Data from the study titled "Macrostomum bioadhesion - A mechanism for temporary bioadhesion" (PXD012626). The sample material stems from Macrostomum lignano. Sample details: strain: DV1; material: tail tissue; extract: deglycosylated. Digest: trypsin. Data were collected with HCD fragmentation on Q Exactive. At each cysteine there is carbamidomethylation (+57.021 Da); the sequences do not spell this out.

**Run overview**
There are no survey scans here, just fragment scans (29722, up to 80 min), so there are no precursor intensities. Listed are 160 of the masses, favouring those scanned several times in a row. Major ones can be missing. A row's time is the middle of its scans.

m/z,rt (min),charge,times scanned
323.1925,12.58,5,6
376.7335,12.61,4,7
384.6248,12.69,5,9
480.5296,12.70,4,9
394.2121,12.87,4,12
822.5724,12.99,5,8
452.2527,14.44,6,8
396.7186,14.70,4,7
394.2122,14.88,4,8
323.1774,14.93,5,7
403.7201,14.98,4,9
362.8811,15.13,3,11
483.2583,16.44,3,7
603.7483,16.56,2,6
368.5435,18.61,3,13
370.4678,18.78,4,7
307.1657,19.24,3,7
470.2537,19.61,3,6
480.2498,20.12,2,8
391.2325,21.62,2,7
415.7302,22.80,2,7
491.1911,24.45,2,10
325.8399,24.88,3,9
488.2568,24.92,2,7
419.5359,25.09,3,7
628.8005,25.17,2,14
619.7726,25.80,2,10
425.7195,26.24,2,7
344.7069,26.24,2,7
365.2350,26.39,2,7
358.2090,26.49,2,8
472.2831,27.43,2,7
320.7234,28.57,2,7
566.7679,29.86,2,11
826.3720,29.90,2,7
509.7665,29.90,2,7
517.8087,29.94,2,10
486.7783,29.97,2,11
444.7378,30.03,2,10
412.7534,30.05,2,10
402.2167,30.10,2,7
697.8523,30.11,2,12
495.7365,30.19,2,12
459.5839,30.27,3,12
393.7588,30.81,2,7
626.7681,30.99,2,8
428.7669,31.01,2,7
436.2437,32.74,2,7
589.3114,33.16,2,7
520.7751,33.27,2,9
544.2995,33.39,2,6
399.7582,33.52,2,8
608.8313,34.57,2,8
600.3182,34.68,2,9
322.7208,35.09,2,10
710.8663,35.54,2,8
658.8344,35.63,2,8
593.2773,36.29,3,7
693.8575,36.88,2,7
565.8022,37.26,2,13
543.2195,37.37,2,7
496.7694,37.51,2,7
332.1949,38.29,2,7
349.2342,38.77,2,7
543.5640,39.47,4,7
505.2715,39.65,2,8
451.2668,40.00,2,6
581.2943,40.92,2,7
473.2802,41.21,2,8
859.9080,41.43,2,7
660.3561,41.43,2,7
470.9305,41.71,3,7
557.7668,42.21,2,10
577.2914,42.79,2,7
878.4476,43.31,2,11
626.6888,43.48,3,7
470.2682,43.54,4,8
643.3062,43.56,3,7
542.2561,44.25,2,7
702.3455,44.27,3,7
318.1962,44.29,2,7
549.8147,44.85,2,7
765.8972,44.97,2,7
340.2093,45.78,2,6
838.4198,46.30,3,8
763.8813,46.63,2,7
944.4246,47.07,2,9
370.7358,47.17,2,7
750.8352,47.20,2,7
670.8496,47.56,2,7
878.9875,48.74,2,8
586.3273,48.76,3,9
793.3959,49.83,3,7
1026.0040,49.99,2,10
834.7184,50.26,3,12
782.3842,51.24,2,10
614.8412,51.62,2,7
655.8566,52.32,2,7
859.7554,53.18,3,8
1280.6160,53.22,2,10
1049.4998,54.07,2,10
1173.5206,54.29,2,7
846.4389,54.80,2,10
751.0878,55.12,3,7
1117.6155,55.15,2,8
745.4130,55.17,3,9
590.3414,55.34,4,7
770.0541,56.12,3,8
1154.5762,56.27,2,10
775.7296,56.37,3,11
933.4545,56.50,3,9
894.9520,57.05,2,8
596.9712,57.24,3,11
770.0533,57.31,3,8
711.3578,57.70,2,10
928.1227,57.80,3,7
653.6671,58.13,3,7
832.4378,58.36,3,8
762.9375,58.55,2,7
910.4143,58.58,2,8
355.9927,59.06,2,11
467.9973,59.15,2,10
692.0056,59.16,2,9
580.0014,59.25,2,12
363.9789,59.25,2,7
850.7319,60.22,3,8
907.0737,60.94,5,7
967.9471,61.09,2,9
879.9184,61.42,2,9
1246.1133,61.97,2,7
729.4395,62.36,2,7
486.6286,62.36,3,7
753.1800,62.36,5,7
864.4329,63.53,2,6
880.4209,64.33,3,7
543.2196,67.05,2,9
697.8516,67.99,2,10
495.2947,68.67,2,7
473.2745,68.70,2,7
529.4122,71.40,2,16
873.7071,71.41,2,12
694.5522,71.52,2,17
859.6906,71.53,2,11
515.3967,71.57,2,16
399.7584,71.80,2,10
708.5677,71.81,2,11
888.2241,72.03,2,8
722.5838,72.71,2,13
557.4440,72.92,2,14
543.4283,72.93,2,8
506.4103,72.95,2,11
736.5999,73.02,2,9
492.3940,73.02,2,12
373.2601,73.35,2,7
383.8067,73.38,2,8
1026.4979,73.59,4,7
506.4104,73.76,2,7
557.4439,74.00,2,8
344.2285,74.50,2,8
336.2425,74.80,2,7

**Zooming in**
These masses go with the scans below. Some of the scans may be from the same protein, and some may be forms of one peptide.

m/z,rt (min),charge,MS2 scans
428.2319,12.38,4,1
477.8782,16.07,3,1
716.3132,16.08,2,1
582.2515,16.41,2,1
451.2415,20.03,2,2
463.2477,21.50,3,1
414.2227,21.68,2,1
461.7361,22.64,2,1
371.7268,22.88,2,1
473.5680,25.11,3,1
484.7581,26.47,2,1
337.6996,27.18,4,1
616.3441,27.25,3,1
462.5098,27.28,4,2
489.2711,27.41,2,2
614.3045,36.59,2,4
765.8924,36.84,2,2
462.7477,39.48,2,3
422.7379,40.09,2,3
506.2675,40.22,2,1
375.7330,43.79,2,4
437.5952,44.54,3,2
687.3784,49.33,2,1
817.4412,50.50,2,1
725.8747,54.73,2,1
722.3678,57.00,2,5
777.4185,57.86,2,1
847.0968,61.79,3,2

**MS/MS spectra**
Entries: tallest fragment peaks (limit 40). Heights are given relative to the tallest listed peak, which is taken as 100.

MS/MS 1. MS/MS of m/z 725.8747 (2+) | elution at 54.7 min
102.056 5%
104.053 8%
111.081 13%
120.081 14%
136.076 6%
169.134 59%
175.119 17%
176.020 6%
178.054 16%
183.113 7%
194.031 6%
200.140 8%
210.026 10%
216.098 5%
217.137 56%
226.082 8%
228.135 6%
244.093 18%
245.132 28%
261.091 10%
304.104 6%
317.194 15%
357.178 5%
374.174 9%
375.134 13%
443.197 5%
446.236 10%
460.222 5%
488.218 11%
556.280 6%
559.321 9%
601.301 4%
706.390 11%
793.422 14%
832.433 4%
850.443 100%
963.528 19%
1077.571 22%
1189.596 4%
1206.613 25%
Peptide call: LMENIGSFLEAAR (99%)
Matched peaks:
102.056: imm(E)
104.053: imm(M)
120.081: imm(F)
175.119: y1
200.140: int. NI-CO
216.098: int. EN-CO
217.137: a2
226.082: int. EN-H2O
228.135: int. NI
244.093: int. EN
245.132: b2
261.091: int. ME
317.194: y3
357.178: int. ENI
374.174: b3
375.134: int. MEN
446.236: y4
460.222: a4
488.218: b4
559.321: y5
601.301: b5
706.390: y6
793.422: y7
832.433: y8-H2O
850.443: y8
963.528: y9
1077.571: y10
1189.596: y11-NH3
1206.613: y11

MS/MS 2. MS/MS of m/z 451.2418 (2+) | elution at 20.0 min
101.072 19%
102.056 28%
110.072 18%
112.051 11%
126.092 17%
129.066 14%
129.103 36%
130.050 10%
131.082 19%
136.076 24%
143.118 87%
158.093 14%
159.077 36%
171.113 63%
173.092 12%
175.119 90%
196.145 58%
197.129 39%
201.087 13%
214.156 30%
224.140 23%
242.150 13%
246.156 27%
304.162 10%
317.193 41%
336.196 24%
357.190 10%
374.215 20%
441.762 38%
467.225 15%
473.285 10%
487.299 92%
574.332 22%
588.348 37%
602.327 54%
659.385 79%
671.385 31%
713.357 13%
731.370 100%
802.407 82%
Peptide call: VAEDIQAR (99%)
Matched peaks:
101.072: imm(Q)
102.056: imm(E)
143.118: a2
158.093: y1-NH3
171.113: b2
173.092: int. AE-CO
175.119: y1
201.087: int. AE
214.156: int. IQ-CO
242.150: int. IQ
246.156: y2
357.190: y3-NH3
374.215: y3
487.299: y4
602.327: y5
713.357: y6-H2O
731.370: y6
802.407: y7

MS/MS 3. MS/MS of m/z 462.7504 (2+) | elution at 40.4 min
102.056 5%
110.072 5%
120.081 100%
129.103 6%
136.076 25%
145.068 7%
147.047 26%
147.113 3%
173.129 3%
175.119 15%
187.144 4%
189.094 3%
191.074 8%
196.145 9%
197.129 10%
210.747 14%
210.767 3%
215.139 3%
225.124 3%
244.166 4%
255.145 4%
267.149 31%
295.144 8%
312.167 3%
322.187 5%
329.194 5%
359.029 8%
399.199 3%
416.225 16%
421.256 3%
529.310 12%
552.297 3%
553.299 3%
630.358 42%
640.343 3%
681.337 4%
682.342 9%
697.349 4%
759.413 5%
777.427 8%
Peptide call: FFTLSGPR (99%)
Matched peaks:
120.081: imm(F)
175.119: y1
187.144: int. TL-CO
197.129: int. TL-H2O
215.139: int. TL
255.145: y2-NH3
267.149: a2
295.144: b2
312.167: y3-NH3
329.194: y3
399.199: y4-NH3
416.225: y4
529.310: y5
630.358: y6
759.413: y7-H2O
777.427: y7

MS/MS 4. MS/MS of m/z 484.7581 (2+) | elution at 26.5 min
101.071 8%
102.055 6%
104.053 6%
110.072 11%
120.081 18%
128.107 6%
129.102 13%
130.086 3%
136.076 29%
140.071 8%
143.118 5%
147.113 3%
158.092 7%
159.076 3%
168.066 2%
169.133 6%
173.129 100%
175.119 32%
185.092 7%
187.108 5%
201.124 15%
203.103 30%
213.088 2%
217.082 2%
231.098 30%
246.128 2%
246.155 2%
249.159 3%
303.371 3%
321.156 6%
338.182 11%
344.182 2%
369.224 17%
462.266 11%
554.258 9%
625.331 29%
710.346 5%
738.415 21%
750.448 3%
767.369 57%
Peptide call: TEIYSTVR (80%)
Matched peaks:
102.055: imm(E)
136.076: imm(Y)
158.092: y1-NH3
175.119: y1
203.103: a2
213.088: b2-H2O
231.098: b2
344.182: b3
462.266: y4
625.331: y5
738.415: y6

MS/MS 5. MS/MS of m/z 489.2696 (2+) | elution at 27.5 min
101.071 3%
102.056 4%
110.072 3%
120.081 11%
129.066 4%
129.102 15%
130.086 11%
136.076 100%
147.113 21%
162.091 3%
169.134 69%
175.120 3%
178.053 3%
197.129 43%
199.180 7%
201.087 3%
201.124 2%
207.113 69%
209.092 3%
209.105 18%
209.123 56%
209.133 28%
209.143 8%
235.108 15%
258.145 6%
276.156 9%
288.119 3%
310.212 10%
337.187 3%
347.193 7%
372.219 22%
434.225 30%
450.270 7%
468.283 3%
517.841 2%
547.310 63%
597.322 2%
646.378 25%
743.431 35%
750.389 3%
Peptide call: no reliable match

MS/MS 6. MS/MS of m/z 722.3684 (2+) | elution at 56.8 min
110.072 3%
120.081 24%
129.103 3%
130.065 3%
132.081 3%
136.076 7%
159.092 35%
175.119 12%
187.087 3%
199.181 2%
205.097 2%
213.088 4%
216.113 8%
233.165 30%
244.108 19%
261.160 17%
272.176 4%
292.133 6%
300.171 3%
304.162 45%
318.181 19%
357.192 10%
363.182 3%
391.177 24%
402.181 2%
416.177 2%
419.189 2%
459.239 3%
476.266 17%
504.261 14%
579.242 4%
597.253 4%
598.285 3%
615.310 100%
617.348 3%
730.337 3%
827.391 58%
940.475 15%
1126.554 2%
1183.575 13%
Peptide call: IFGWLPDPVDER (99%)
Matched peaks:
120.081: imm(F)
159.092: imm(W)
175.119: y1
205.097: int. FG
213.088: int. PD
216.113: int. GW-CO
233.165: a2
244.108: int. GW
261.160: b2
300.171: b3-H2O
304.162: y2
318.181: b3
357.192: int. GWL
391.177: int. FGW
419.189: y3
476.266: a4
504.261: b4
598.285: y5-NH3
615.310: y5
617.348: b5
730.337: y6
827.391: y7
940.475: y8
1126.554: y9
1183.575: y10

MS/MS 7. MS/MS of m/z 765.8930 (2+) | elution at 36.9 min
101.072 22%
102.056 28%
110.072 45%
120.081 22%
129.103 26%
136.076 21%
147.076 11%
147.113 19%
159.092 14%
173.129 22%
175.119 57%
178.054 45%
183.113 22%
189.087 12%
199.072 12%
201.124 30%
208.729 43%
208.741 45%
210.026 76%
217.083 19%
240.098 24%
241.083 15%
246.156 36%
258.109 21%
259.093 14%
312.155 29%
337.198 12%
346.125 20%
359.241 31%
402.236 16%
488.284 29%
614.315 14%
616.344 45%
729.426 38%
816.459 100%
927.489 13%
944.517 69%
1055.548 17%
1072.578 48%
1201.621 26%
Peptide call: LSEEQQSLQELAR (99%)
Matched peaks:
101.072: imm(Q)
102.056: imm(E)
173.129: a2
175.119: y1
183.113: b2-H2O
189.087: int. SE-CO
199.072: int. SE-H2O
201.124: b2
217.083: int. SE
240.098: int. EQ-H2O
241.083: int. EE-H2O
246.156: y2
258.109: int. EQ
259.093: int. EE
312.155: b3-H2O
346.125: int. SEE
359.241: y3
488.284: y4
616.344: y5
729.426: y6
816.459: y7
927.489: y8-NH3
944.517: y8
1055.548: y9-NH3
1072.578: y9
1201.621: y10

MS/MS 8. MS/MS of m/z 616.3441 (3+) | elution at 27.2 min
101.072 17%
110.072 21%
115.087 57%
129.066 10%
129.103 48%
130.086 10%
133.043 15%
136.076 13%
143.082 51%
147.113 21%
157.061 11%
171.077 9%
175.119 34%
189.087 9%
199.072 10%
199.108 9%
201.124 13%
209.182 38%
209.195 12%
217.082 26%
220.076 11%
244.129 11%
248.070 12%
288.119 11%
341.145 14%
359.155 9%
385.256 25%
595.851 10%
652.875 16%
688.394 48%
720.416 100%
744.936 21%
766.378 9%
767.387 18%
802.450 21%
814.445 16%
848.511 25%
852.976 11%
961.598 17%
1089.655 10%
Peptide call: AATDIANTQLKPTHPIR (99%)
Matched peaks:
101.072: imm(Q)
110.072: imm(H)
115.087: a2
143.082: b2
175.119: y1
189.087: int. TD-CO
199.072: int. TD-H2O
199.108: int. PT
217.082: int. TD
244.129: b3
288.119: int. ATD
341.145: b4-H2O
359.155: b4
385.256: y3
595.851: y10²⁺
652.875: y11²⁺
688.394: y12²⁺
720.416: y6
744.936: y13²⁺
802.450: y14²⁺
848.511: y7
852.976: y15²⁺
961.598: y8
1089.655: y9

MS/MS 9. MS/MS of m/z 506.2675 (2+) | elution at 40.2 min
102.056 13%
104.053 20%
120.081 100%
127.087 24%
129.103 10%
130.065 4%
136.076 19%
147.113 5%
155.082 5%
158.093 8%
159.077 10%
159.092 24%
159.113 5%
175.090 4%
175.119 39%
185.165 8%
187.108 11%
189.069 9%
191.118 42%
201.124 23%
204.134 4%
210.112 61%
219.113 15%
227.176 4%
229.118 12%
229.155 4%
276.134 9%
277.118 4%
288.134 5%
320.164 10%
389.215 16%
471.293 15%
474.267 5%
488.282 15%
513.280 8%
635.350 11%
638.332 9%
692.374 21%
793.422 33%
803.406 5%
Peptide call: AFTGFVVDR (99%)
Matched peaks:
120.081: imm(F)
158.093: y1-NH3
159.077: int. TG
175.119: y1
191.118: a2
219.113: b2
320.164: b3
389.215: y3
488.282: y4
635.350: y5
692.374: y6
793.422: y7

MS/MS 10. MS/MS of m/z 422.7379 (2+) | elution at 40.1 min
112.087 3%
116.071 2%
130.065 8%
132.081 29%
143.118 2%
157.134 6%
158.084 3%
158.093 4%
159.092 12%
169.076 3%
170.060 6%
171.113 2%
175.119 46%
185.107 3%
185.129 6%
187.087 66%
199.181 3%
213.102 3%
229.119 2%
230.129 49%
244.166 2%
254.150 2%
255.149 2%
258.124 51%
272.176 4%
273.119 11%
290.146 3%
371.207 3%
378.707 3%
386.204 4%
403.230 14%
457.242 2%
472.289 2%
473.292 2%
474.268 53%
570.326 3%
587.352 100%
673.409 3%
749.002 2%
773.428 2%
Peptide call: unassigned

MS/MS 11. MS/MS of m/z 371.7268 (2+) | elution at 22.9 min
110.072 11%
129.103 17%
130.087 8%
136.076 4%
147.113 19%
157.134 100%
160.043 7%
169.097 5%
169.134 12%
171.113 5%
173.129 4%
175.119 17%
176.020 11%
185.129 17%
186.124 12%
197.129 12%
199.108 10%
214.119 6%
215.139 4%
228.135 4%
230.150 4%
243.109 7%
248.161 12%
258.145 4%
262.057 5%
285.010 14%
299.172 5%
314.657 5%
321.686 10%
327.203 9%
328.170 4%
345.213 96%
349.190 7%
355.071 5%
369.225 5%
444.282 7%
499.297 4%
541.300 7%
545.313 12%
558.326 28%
Peptide call: LANSIPK (95%)
Matched peaks:
129.103: y1-H2O
130.087: y1-NH3
147.113: y1
157.134: a2
185.129: b2
299.172: b3
444.282: y4
541.300: y5-NH3
558.326: y5

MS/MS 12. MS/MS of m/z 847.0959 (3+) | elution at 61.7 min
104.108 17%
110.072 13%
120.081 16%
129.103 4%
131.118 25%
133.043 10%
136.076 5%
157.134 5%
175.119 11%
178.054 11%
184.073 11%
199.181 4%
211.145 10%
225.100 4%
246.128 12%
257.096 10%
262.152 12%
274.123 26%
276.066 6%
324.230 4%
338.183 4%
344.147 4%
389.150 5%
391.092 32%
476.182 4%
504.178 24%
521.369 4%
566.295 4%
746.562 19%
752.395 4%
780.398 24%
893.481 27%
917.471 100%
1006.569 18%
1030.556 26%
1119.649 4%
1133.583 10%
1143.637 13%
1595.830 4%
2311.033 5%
Peptide call: ICDDILDVLDSHLIPSATVAESR (90%)
Matched peaks:
110.072: imm(H)
133.043: imm(C(cam))
175.119: y1
211.145: int. IP
225.100: int. SH
246.128: a2
262.152: y2
274.123: b2
276.066: int. CD
324.230: int. LIP
338.183: int. SHL
344.147: int. DDI
389.150: b3
391.092: int. CDD
476.182: a4
504.178: b4
917.471: y9
1030.556: y10
1133.583: y21²⁺
1143.637: y11
1595.830: y15

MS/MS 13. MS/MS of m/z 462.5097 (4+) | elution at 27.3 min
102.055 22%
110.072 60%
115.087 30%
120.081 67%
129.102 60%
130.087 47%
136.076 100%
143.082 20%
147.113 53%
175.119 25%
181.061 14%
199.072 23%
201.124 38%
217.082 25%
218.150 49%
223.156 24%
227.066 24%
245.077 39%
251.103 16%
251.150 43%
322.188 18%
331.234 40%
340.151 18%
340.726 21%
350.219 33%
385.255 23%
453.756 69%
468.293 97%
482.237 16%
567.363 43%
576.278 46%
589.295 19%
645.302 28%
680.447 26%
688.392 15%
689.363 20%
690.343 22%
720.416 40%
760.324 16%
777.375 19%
The same neutral mass as scan 8, at another charge and at about the same time. Recurring here: that scan's b2, y1, y3, y6 and y12²⁺.
Peptide call: AATDIANTQLKPTHPIR (90%)
Matched peaks:
110.072: imm(H)
115.087: a2
143.082: b2
175.119: y1
385.255: y3
688.392: y12²⁺
720.416: y6
Apparently also in the isolation window: EDLVHIAK (2+), giving y1 147.113, y2 218.150, b2 245.077, y3 331.234, y4 468.293, y5 567.363, y6 680.447

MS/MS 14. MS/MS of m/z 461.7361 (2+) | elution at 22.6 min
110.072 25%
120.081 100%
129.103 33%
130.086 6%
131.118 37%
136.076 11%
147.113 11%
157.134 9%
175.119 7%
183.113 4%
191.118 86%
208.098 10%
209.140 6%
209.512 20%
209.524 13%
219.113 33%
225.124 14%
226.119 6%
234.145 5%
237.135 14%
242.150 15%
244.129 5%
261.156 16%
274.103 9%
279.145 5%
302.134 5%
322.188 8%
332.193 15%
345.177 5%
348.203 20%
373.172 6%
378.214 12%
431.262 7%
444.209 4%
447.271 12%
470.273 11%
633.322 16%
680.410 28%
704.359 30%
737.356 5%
Peptide call: AFASDVANK (99%)
Matched peaks:
120.081: imm(F)
129.103: y1-H2O
130.086: y1-NH3
147.113: y1
191.118: a2
219.113: b2
244.129: y2-NH3
261.156: y2
274.103: int. ASD
302.134: int. SDV
332.193: y3
373.172: int. ASDV
431.262: y4
633.322: y6
704.359: y7

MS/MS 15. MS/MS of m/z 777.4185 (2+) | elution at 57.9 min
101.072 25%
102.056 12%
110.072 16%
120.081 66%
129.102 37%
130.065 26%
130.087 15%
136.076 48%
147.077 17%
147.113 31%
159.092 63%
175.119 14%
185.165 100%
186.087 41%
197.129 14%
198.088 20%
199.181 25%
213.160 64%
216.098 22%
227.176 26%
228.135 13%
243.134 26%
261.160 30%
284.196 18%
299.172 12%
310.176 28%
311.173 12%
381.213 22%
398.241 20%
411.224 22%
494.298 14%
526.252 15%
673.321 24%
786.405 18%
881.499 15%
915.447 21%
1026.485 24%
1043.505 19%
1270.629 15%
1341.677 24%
Peptide call: LVANIQELFDTYK (99%)
Matched peaks:
101.072: imm(Q)
102.056: imm(E)
120.081: imm(F)
129.102: y1-H2O
130.087: y1-NH3
136.076: imm(Y)
147.113: y1
185.165: a2
186.087: int. AN
213.160: b2
228.135: int. NI
243.134: int. EL
261.160: int. LF
284.196: b3
299.172: int. ANI
310.176: y2
381.213: b4-NH3
398.241: b4
411.224: y3
494.298: b5-NH3
526.252: y4
673.321: y5
786.405: y6
915.447: y7
1026.485: y8-NH3
1043.505: y8
1270.629: y10
1341.677: y11

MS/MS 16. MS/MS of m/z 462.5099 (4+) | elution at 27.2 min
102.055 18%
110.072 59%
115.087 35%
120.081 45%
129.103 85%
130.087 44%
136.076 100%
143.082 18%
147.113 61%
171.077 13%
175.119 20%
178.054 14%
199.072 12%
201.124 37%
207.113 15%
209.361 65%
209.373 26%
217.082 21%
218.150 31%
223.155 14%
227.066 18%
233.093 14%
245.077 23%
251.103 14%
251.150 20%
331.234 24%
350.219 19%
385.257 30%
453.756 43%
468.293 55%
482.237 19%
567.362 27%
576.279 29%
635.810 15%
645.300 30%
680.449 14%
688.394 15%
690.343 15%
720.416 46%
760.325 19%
The same neutral mass as scan 8, at another charge and at about the same time. Recurring here: scan 8's b2, y1, y3, y6 and y12²⁺.
Peptide call: AATDIANTQLKPTHPIR (90%)
Matched peaks:
110.072: imm(H)
115.087: a2
143.082: b2
175.119: y1
385.257: y3
688.394: y12²⁺
720.416: y6
Apparently also in the isolation window: EDLVHIAK (2+), giving y1 147.113, y2 218.150, b2 245.077, y3 331.234, y4 468.293, y5 567.362, y6 680.449

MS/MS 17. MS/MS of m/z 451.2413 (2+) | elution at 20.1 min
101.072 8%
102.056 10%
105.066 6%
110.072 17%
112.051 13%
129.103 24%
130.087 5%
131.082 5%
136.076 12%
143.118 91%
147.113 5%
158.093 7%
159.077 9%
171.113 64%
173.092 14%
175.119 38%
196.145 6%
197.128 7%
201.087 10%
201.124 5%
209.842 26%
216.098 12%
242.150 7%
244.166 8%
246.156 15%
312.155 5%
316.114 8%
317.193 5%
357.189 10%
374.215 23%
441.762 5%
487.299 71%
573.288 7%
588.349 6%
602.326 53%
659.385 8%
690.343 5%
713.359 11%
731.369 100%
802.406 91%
The same precursor as scan 2 and at about the same time. Recurring here: that scan's b2, y1, y2, y3, y4, y5, y6 and y7.
Peptide call: VAEDIQAR (99%)
Matched peaks:
101.072: imm(Q)
102.056: imm(E)
143.118: a2
158.093: y1-NH3
171.113: b2
173.092: int. AE-CO
175.119: y1
201.087: int. AE
242.150: int. IQ
246.156: y2
316.114: int. AED
357.189: y3-NH3
374.215: y3
487.299: y4
602.326: y5
713.359: y6-H2O
731.369: y6
802.406: y7

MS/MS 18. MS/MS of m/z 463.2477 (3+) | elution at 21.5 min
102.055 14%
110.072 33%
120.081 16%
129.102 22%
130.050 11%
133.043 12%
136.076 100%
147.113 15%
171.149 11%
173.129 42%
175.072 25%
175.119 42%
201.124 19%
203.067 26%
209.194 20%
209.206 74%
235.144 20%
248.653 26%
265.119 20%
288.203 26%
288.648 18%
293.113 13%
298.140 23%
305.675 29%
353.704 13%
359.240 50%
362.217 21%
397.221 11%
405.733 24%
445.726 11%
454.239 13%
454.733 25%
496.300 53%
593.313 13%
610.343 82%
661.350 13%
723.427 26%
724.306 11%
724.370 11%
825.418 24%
Peptide call: no peptide assigned

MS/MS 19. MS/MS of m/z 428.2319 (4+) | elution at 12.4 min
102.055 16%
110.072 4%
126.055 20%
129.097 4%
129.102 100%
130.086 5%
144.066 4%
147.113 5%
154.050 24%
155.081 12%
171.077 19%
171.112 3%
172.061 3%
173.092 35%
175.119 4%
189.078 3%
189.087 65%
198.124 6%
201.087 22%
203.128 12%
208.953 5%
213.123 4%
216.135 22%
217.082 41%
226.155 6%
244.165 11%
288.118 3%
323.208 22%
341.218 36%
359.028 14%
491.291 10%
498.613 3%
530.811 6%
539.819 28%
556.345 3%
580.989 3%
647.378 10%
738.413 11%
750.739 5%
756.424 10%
Peptide call: SEAESKPPKAESKPPK (99%)
Matched peaks:
102.055: imm(E)
129.102: y1-H2O
130.086: y1-NH3
147.113: y1
171.112: y3²⁺
173.092: int. EA-CO
189.087: a2
198.124: int. SK-H2O
201.087: int. EA
216.135: int. SK
217.082: b2
226.155: y2-H2O
244.165: y2
288.118: b3
323.208: y3-H2O
341.218: y3
491.291: y9²⁺
498.613: y14³⁺
530.811: y10-H2O²⁺
539.819: y10²⁺
556.345: y5
647.378: y12²⁺
738.413: y7-H2O
756.424: y7

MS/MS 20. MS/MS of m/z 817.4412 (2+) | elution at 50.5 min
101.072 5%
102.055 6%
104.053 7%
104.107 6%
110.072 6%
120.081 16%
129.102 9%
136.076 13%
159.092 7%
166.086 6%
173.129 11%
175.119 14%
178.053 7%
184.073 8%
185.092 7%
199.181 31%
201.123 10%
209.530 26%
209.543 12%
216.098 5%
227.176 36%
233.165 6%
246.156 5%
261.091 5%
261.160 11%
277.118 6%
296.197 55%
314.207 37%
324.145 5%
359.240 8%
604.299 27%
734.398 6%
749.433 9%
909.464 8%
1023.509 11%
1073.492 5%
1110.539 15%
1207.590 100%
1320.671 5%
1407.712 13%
Peptide call: LLSLPSNCYNILAR (99%)
Matched peaks:
136.076: imm(Y)
173.129: int. LS-CO
175.119: y1
185.092: int. PS
199.181: a2
201.123: int. LS
227.176: b2
246.156: y2
296.197: b3-H2O
314.207: b3
359.240: y3
604.299: y10²⁺
749.433: y6
909.464: y7
1023.509: y8
1110.539: y9
1207.590: y10
1320.671: y11
1407.712: y12

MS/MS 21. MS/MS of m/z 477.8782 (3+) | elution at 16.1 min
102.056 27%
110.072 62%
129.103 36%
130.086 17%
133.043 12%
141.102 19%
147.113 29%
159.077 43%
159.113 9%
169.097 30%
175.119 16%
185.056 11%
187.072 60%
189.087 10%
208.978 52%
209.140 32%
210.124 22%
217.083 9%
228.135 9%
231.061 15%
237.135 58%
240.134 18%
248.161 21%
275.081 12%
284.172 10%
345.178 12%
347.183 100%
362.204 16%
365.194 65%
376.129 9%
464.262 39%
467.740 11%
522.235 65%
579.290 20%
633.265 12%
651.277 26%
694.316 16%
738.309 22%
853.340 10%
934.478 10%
Peptide call: HVQVDDSECNTK (99%)
Matched peaks:
102.056: imm(E)
110.072: imm(H)
129.103: y1-H2O
130.086: y1-NH3
133.043: imm(C(cam))
147.113: y1
189.087: int. SE-CO
209.140: a2
217.083: int. SE
228.135: int. VQ
231.061: int. DD
237.135: b2
248.161: y2
275.081: int. CN
345.178: y3-NH3
347.183: b3-H2O
362.204: y3
365.194: b3
376.129: int. CNT
464.262: b4
522.235: y4
579.290: b5
633.265: y5-H2O
651.277: y5
694.316: b6
738.309: y6
853.340: y7

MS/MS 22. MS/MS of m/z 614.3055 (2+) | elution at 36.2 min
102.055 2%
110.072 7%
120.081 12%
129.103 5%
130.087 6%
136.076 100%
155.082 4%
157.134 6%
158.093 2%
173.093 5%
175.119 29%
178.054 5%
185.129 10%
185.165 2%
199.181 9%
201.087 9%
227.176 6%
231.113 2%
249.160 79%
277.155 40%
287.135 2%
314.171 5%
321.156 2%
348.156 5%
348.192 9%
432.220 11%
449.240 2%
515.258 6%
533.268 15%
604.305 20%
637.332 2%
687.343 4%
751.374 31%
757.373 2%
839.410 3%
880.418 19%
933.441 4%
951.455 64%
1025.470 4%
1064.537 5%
Peptide call: YLAEFATGAER (99%)
Matched peaks:
102.055: imm(E)
120.081: imm(F)
136.076: imm(Y)
155.082: int. AT-H2O
157.134: int. LA-CO
158.093: y1-NH3
173.093: int. AT
175.119: y1
185.129: int. LA
201.087: int. AE
249.160: a2
277.155: b2
287.135: y2-NH3
314.171: int. LAE
348.156: int. AEF
348.192: b3
432.220: y4
515.258: y5-H2O
533.268: y5
604.305: y6
751.374: y7
880.418: y8
933.441: y9-H2O
951.455: y9
1064.537: y10

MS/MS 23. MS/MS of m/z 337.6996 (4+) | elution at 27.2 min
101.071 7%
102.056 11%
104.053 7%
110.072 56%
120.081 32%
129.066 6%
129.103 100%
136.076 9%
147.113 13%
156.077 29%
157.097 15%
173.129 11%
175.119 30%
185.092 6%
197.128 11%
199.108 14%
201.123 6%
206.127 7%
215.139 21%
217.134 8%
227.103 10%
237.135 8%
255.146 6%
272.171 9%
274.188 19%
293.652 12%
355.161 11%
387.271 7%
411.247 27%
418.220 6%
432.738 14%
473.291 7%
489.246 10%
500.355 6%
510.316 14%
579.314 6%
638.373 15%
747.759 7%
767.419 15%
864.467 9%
Peptide call: IELKPEQVHVR (99%)
Matched peaks:
101.071: imm(Q)
102.056: imm(E)
110.072: imm(H)
175.119: y1
206.127: y3²⁺
215.139: a2
274.188: y2
355.161: int. PEQ
411.247: y3
432.738: y7²⁺
510.316: y4
638.373: y5
767.419: y6
864.467: y7

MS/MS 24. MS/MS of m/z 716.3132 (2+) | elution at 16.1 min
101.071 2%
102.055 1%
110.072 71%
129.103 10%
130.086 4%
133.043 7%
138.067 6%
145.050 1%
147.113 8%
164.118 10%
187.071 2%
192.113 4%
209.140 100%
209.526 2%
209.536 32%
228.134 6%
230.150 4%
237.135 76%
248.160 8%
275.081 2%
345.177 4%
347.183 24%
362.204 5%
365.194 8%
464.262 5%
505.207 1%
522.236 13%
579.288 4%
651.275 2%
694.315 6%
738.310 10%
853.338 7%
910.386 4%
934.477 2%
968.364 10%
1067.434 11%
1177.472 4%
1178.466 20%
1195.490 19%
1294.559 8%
The same neutral mass as scan 21, in a different charge state and at about the same time. Shared peaks include that scan's b6, y1, y2, y3, y4, y5, y6 and y7.
Peptide call: HVQVDDSECNTK (99%)
Matched peaks:
101.071: imm(Q)
102.055: imm(E)
110.072: imm(H)
129.103: y1-H2O
130.086: y1-NH3
133.043: imm(C(cam))
147.113: y1
209.140: a2
228.134: int. VQ
230.150: y2-H2O
237.135: b2
248.160: y2
275.081: int. CN
345.177: y3-NH3
347.183: b3-H2O
362.204: y3
365.194: b3
464.262: b4
505.207: y4-NH3
522.236: y4
579.288: b5
651.275: y5
694.315: b6
738.310: y6
853.338: y7
910.386: b8
968.364: y8
1067.434: y9
1177.472: y10-H2O
1178.466: y10-NH3
1195.490: y10
1294.559: y11

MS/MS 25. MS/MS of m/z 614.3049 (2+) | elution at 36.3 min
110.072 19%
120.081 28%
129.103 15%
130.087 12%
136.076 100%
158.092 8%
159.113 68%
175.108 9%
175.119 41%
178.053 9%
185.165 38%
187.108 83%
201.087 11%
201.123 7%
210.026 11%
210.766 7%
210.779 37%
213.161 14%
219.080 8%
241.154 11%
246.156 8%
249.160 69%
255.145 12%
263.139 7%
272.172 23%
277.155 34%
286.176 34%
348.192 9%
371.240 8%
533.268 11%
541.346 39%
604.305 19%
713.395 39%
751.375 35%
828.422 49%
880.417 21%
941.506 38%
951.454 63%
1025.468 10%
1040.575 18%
The same precursor as scan 22 and at about the same time. Recurring here: scan 22's b2, b3, y1, y5, y6, y7, y8 and y9.
Peptide call: YLAEFATGAER (99%)
Matched peaks:
120.081: imm(F)
136.076: imm(Y)
158.092: y1-NH3
175.119: y1
201.087: int. AE
249.160: a2
277.155: b2
348.192: b3
533.268: y5
604.305: y6
751.375: y7
880.417: y8
951.454: y9

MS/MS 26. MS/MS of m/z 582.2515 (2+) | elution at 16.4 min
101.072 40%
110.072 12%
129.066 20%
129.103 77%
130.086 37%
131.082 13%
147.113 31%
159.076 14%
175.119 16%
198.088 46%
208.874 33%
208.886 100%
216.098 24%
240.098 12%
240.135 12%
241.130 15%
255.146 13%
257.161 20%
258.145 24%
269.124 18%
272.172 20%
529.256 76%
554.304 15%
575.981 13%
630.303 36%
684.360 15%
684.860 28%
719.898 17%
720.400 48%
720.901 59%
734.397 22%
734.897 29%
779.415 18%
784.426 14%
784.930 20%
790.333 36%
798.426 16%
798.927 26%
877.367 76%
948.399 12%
Peptide call: AGSASCTPCPR (99%)
Matched peaks:
101.072: a2
129.066: b2
175.119: y1
198.088: b3-H2O
216.098: b3
255.146: y2-NH3
269.124: b4-H2O
272.172: y2
529.256: y4
630.303: y5
790.333: y6
877.367: y7
948.399: y8

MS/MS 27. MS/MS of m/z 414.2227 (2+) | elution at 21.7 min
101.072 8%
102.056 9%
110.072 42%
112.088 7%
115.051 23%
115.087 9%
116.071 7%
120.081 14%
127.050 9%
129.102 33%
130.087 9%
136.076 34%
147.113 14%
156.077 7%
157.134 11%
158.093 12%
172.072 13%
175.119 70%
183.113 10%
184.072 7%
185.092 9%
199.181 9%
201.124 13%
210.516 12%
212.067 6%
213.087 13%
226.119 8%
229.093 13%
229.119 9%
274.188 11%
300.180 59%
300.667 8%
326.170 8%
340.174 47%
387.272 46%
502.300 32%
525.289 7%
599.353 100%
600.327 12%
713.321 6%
Peptide call: GGNPDLVR (99%)
Matched peaks:
112.088: imm(R-NH3)
115.051: b2
158.093: y1-NH3
172.072: int. GN
175.119: y1
185.092: int. PD-CO
201.124: int. DL-CO
212.067: b3-NH3
213.087: int. PD
229.093: b3
229.119: int. DL
274.188: y2
300.180: y5²⁺
326.170: int. PDL
387.272: y3
502.300: y4
599.353: y5

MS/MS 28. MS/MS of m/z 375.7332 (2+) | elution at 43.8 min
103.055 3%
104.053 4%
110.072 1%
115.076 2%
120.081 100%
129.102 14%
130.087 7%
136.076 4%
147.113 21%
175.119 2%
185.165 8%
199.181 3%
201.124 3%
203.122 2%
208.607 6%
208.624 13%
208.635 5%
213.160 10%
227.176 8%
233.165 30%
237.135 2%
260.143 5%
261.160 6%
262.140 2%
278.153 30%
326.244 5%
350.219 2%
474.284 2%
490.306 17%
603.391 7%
Peptide call: not identified

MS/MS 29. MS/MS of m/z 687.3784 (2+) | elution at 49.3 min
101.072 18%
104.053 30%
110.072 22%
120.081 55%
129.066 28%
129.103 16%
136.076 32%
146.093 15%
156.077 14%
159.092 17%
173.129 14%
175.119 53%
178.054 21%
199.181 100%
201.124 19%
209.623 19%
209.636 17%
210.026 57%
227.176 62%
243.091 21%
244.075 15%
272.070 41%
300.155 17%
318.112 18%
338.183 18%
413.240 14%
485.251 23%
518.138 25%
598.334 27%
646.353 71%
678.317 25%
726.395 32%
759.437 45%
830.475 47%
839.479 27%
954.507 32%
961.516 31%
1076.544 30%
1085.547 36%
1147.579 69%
Peptide call: LLADMAIGLETAR (99%)
Matched peaks:
104.053: imm(M)
175.119: y1
199.181: a2
227.176: b2
300.155: int. LAD
318.112: int. ADM
413.240: b4
646.353: y6
759.437: y7
830.475: y8
961.516: y9
1076.544: y10
1147.579: y11

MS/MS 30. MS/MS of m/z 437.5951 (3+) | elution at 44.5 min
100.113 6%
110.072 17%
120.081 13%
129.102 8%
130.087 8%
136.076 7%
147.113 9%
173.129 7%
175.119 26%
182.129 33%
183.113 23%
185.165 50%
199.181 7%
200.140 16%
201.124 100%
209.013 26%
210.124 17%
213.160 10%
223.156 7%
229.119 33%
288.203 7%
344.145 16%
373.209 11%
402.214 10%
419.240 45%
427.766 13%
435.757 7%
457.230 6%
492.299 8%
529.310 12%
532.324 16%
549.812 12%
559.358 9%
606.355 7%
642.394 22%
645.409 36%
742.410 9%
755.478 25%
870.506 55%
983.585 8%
Peptide call: VLDIDLLRPEK (99%)
Matched peaks:
129.102: y1-H2O
130.087: y1-NH3
147.113: y1
185.165: a2
213.160: b2
344.145: int. DID
373.209: y3
435.757: y7²⁺
457.230: int. LDID
492.299: y8²⁺
529.310: y4
549.812: y9²⁺
606.355: y10²⁺
642.394: y5
755.478: y6
870.506: y7
983.585: y8

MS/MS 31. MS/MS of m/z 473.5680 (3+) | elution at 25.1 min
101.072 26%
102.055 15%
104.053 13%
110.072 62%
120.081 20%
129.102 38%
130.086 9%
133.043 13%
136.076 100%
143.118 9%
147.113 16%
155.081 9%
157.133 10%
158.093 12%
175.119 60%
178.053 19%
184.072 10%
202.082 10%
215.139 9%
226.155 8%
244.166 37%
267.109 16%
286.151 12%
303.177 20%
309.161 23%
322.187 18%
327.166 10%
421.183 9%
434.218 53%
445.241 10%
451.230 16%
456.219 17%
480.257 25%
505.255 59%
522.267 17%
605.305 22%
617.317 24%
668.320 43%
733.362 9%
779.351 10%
Peptide call: ALHEATQYAMQR (99%)
Matched peaks:
101.072: imm(Q)
102.055: imm(E)
104.053: imm(M)
110.072: imm(H)
136.076: imm(Y)
157.133: a2
158.093: y1-NH3
175.119: y1
267.109: int. HE
286.151: y2-NH3
303.177: y2
322.187: b3
434.218: y3
451.230: b4
505.255: y4
522.267: b5
605.305: b6-H2O
668.320: y5
733.362: b7-H2O
779.351: y6-NH3

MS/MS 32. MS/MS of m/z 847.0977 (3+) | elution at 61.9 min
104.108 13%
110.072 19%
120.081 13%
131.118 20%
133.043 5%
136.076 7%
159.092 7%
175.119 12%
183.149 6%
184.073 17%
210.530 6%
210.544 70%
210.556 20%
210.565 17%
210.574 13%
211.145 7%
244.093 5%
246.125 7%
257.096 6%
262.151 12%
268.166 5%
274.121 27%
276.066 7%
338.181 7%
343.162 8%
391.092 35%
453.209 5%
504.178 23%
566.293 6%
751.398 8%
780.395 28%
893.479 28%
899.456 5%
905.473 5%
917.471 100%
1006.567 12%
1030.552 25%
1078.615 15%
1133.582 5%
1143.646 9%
Same precursor as scan 12 and at about the same time. The peaks in common include that scan's b2, b4, y1, y2, y9, y10, y11 and y21²⁺.
Peptide call: ICDDILDVLDSHLIPSATVAESR (90%)
Matched peaks:
110.072: imm(H)
133.043: imm(C(cam))
175.119: y1
246.125: a2
262.151: y2
274.121: b2
338.181: int. SHL
391.092: int. CDD
453.209: int. LDSH
504.178: b4
899.456: y9-H2O
905.473: y17²⁺
917.471: y9
1030.552: y10
1133.582: y21²⁺
1143.646: y11

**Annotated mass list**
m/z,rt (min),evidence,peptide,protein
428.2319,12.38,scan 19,SEAESKPPKAESKPPK,WSC domain-containing protein (A0A267GSF2)
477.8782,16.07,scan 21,HVQVDDSECNTK,WSC domain-containing protein (A0A267GSF2)
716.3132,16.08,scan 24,HVQVDDSECNTK,WSC domain-containing protein (A0A267GSF2)
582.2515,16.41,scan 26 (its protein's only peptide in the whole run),AGSASCTPCPR,MACPF domain-containing protein (A0A267E523) (rests on one peptide)
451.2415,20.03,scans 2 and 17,VAEDIQAR,Uncharacterized protein (A0A267ERX2)
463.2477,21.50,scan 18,unknown,-
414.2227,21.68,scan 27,GGNPDLVR,serine--tRNA ligase (A0A1I8HN19)
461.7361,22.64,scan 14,AFASDVANK,"Medium-chain specific acyl-CoA dehydrogenase, mitochondrial (A0A267EL50)"
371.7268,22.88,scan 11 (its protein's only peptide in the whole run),LANSIPK,Dynamin-type G domain-containing protein (A0A1I8GS72) (rests on one peptide)
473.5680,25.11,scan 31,ALHEATQYAMQR,"Medium-chain specific acyl-CoA dehydrogenase, mitochondrial (A0A267EL50)"
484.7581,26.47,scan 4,TEIYSTVR (uncertain),"WSC domain-containing protein (A0A267GSF2), if the peptide is right"
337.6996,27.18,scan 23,IELKPEQVHVR,RNase H domain-containing protein (A0A1I8GJK7)
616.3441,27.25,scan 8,AATDIANTQLKPTHPIR,14-3-3 protein epsilon (A0A267H384)
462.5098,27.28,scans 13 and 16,AATDIANTQLKPTHPIR,14-3-3 protein epsilon (A0A267H384)
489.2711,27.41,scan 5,unknown,-
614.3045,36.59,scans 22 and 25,YLAEFATGAER,14-3-3 protein epsilon (A0A267H384)
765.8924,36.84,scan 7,LSEEQQSLQELAR,"Medium-chain specific acyl-CoA dehydrogenase, mitochondrial (A0A267EL50)"
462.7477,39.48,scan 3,FFTLSGPR,Uncharacterized protein (A0A267ERX2)
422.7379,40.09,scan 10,unknown,-
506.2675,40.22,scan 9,AFTGFVVDR,"Medium-chain specific acyl-CoA dehydrogenase, mitochondrial (A0A267EL50)"
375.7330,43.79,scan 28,unknown,-
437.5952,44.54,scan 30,VLDIDLLRPEK,serine--tRNA ligase (A0A1I8HN19)
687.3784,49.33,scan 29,LLADMAIGLETAR,"Medium-chain specific acyl-CoA dehydrogenase, mitochondrial (A0A267EL50)"
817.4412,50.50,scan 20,LLSLPSNCYNILAR,Uncharacterized protein (A0A267ERX2)
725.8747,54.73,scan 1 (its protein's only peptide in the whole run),LMENIGSFLEAAR,Uncharacterized protein (A0A267FNM3) (rests on one peptide)
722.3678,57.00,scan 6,IFGWLPDPVDER,RNase H domain-containing protein (A0A1I8GJK7)
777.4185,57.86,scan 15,LVANIQELFDTYK,RNase H domain-containing protein (A0A1I8GJK7)
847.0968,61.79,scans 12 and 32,ICDDILDVLDSHLIPSATVAESR,14-3-3 protein epsilon (A0A267H384)

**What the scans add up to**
- Scans 2, 3, 17 and 20: 3 peptides of Uncharacterized protein (BOX15_Mlig018311g2, A0A267ERX2). These scans cover residues 44-51, 230-237 and 353-366 of its 395 residues.
- Scans 6, 15 and 23: 3 peptides of RNase H domain-containing protein (A0A1I8GJK7). These scans cover residues 3058-3070, 3072-3082 and 3132-3143 of its 3249 residues.
- Scans 7, 9, 14, 29 and 31: 5 peptides of Medium-chain specific acyl-CoA dehydrogenase, mitochondrial (BOX15_Mlig008533g1, A0A267EL50). These scans cover residues 35-47, 212-220, 289-300, 316-328 and 353-361 of its 418 residues.
- Scans 8, 12, 13, 16, 22, 25 and 32: 3 peptides of 14-3-3 protein epsilon (BOX15_Mlig008769g1, A0A267H384). These scans cover residues 98-120, 133-143 and 156-172 of its 257 residues.
- Scans 19, 21 and 24: 2 peptides of WSC domain-containing protein (BOX15_Mlig006775g1, A0A267GSF2). These scans cover residues 66-81 and 191-202 of its 323 residues. Scan 4 may belong here too.
- Scans 27 and 30: 2 peptides of serine--tRNA ligase (A0A1I8HN19). These scans cover residues 2-20 of its 484 residues.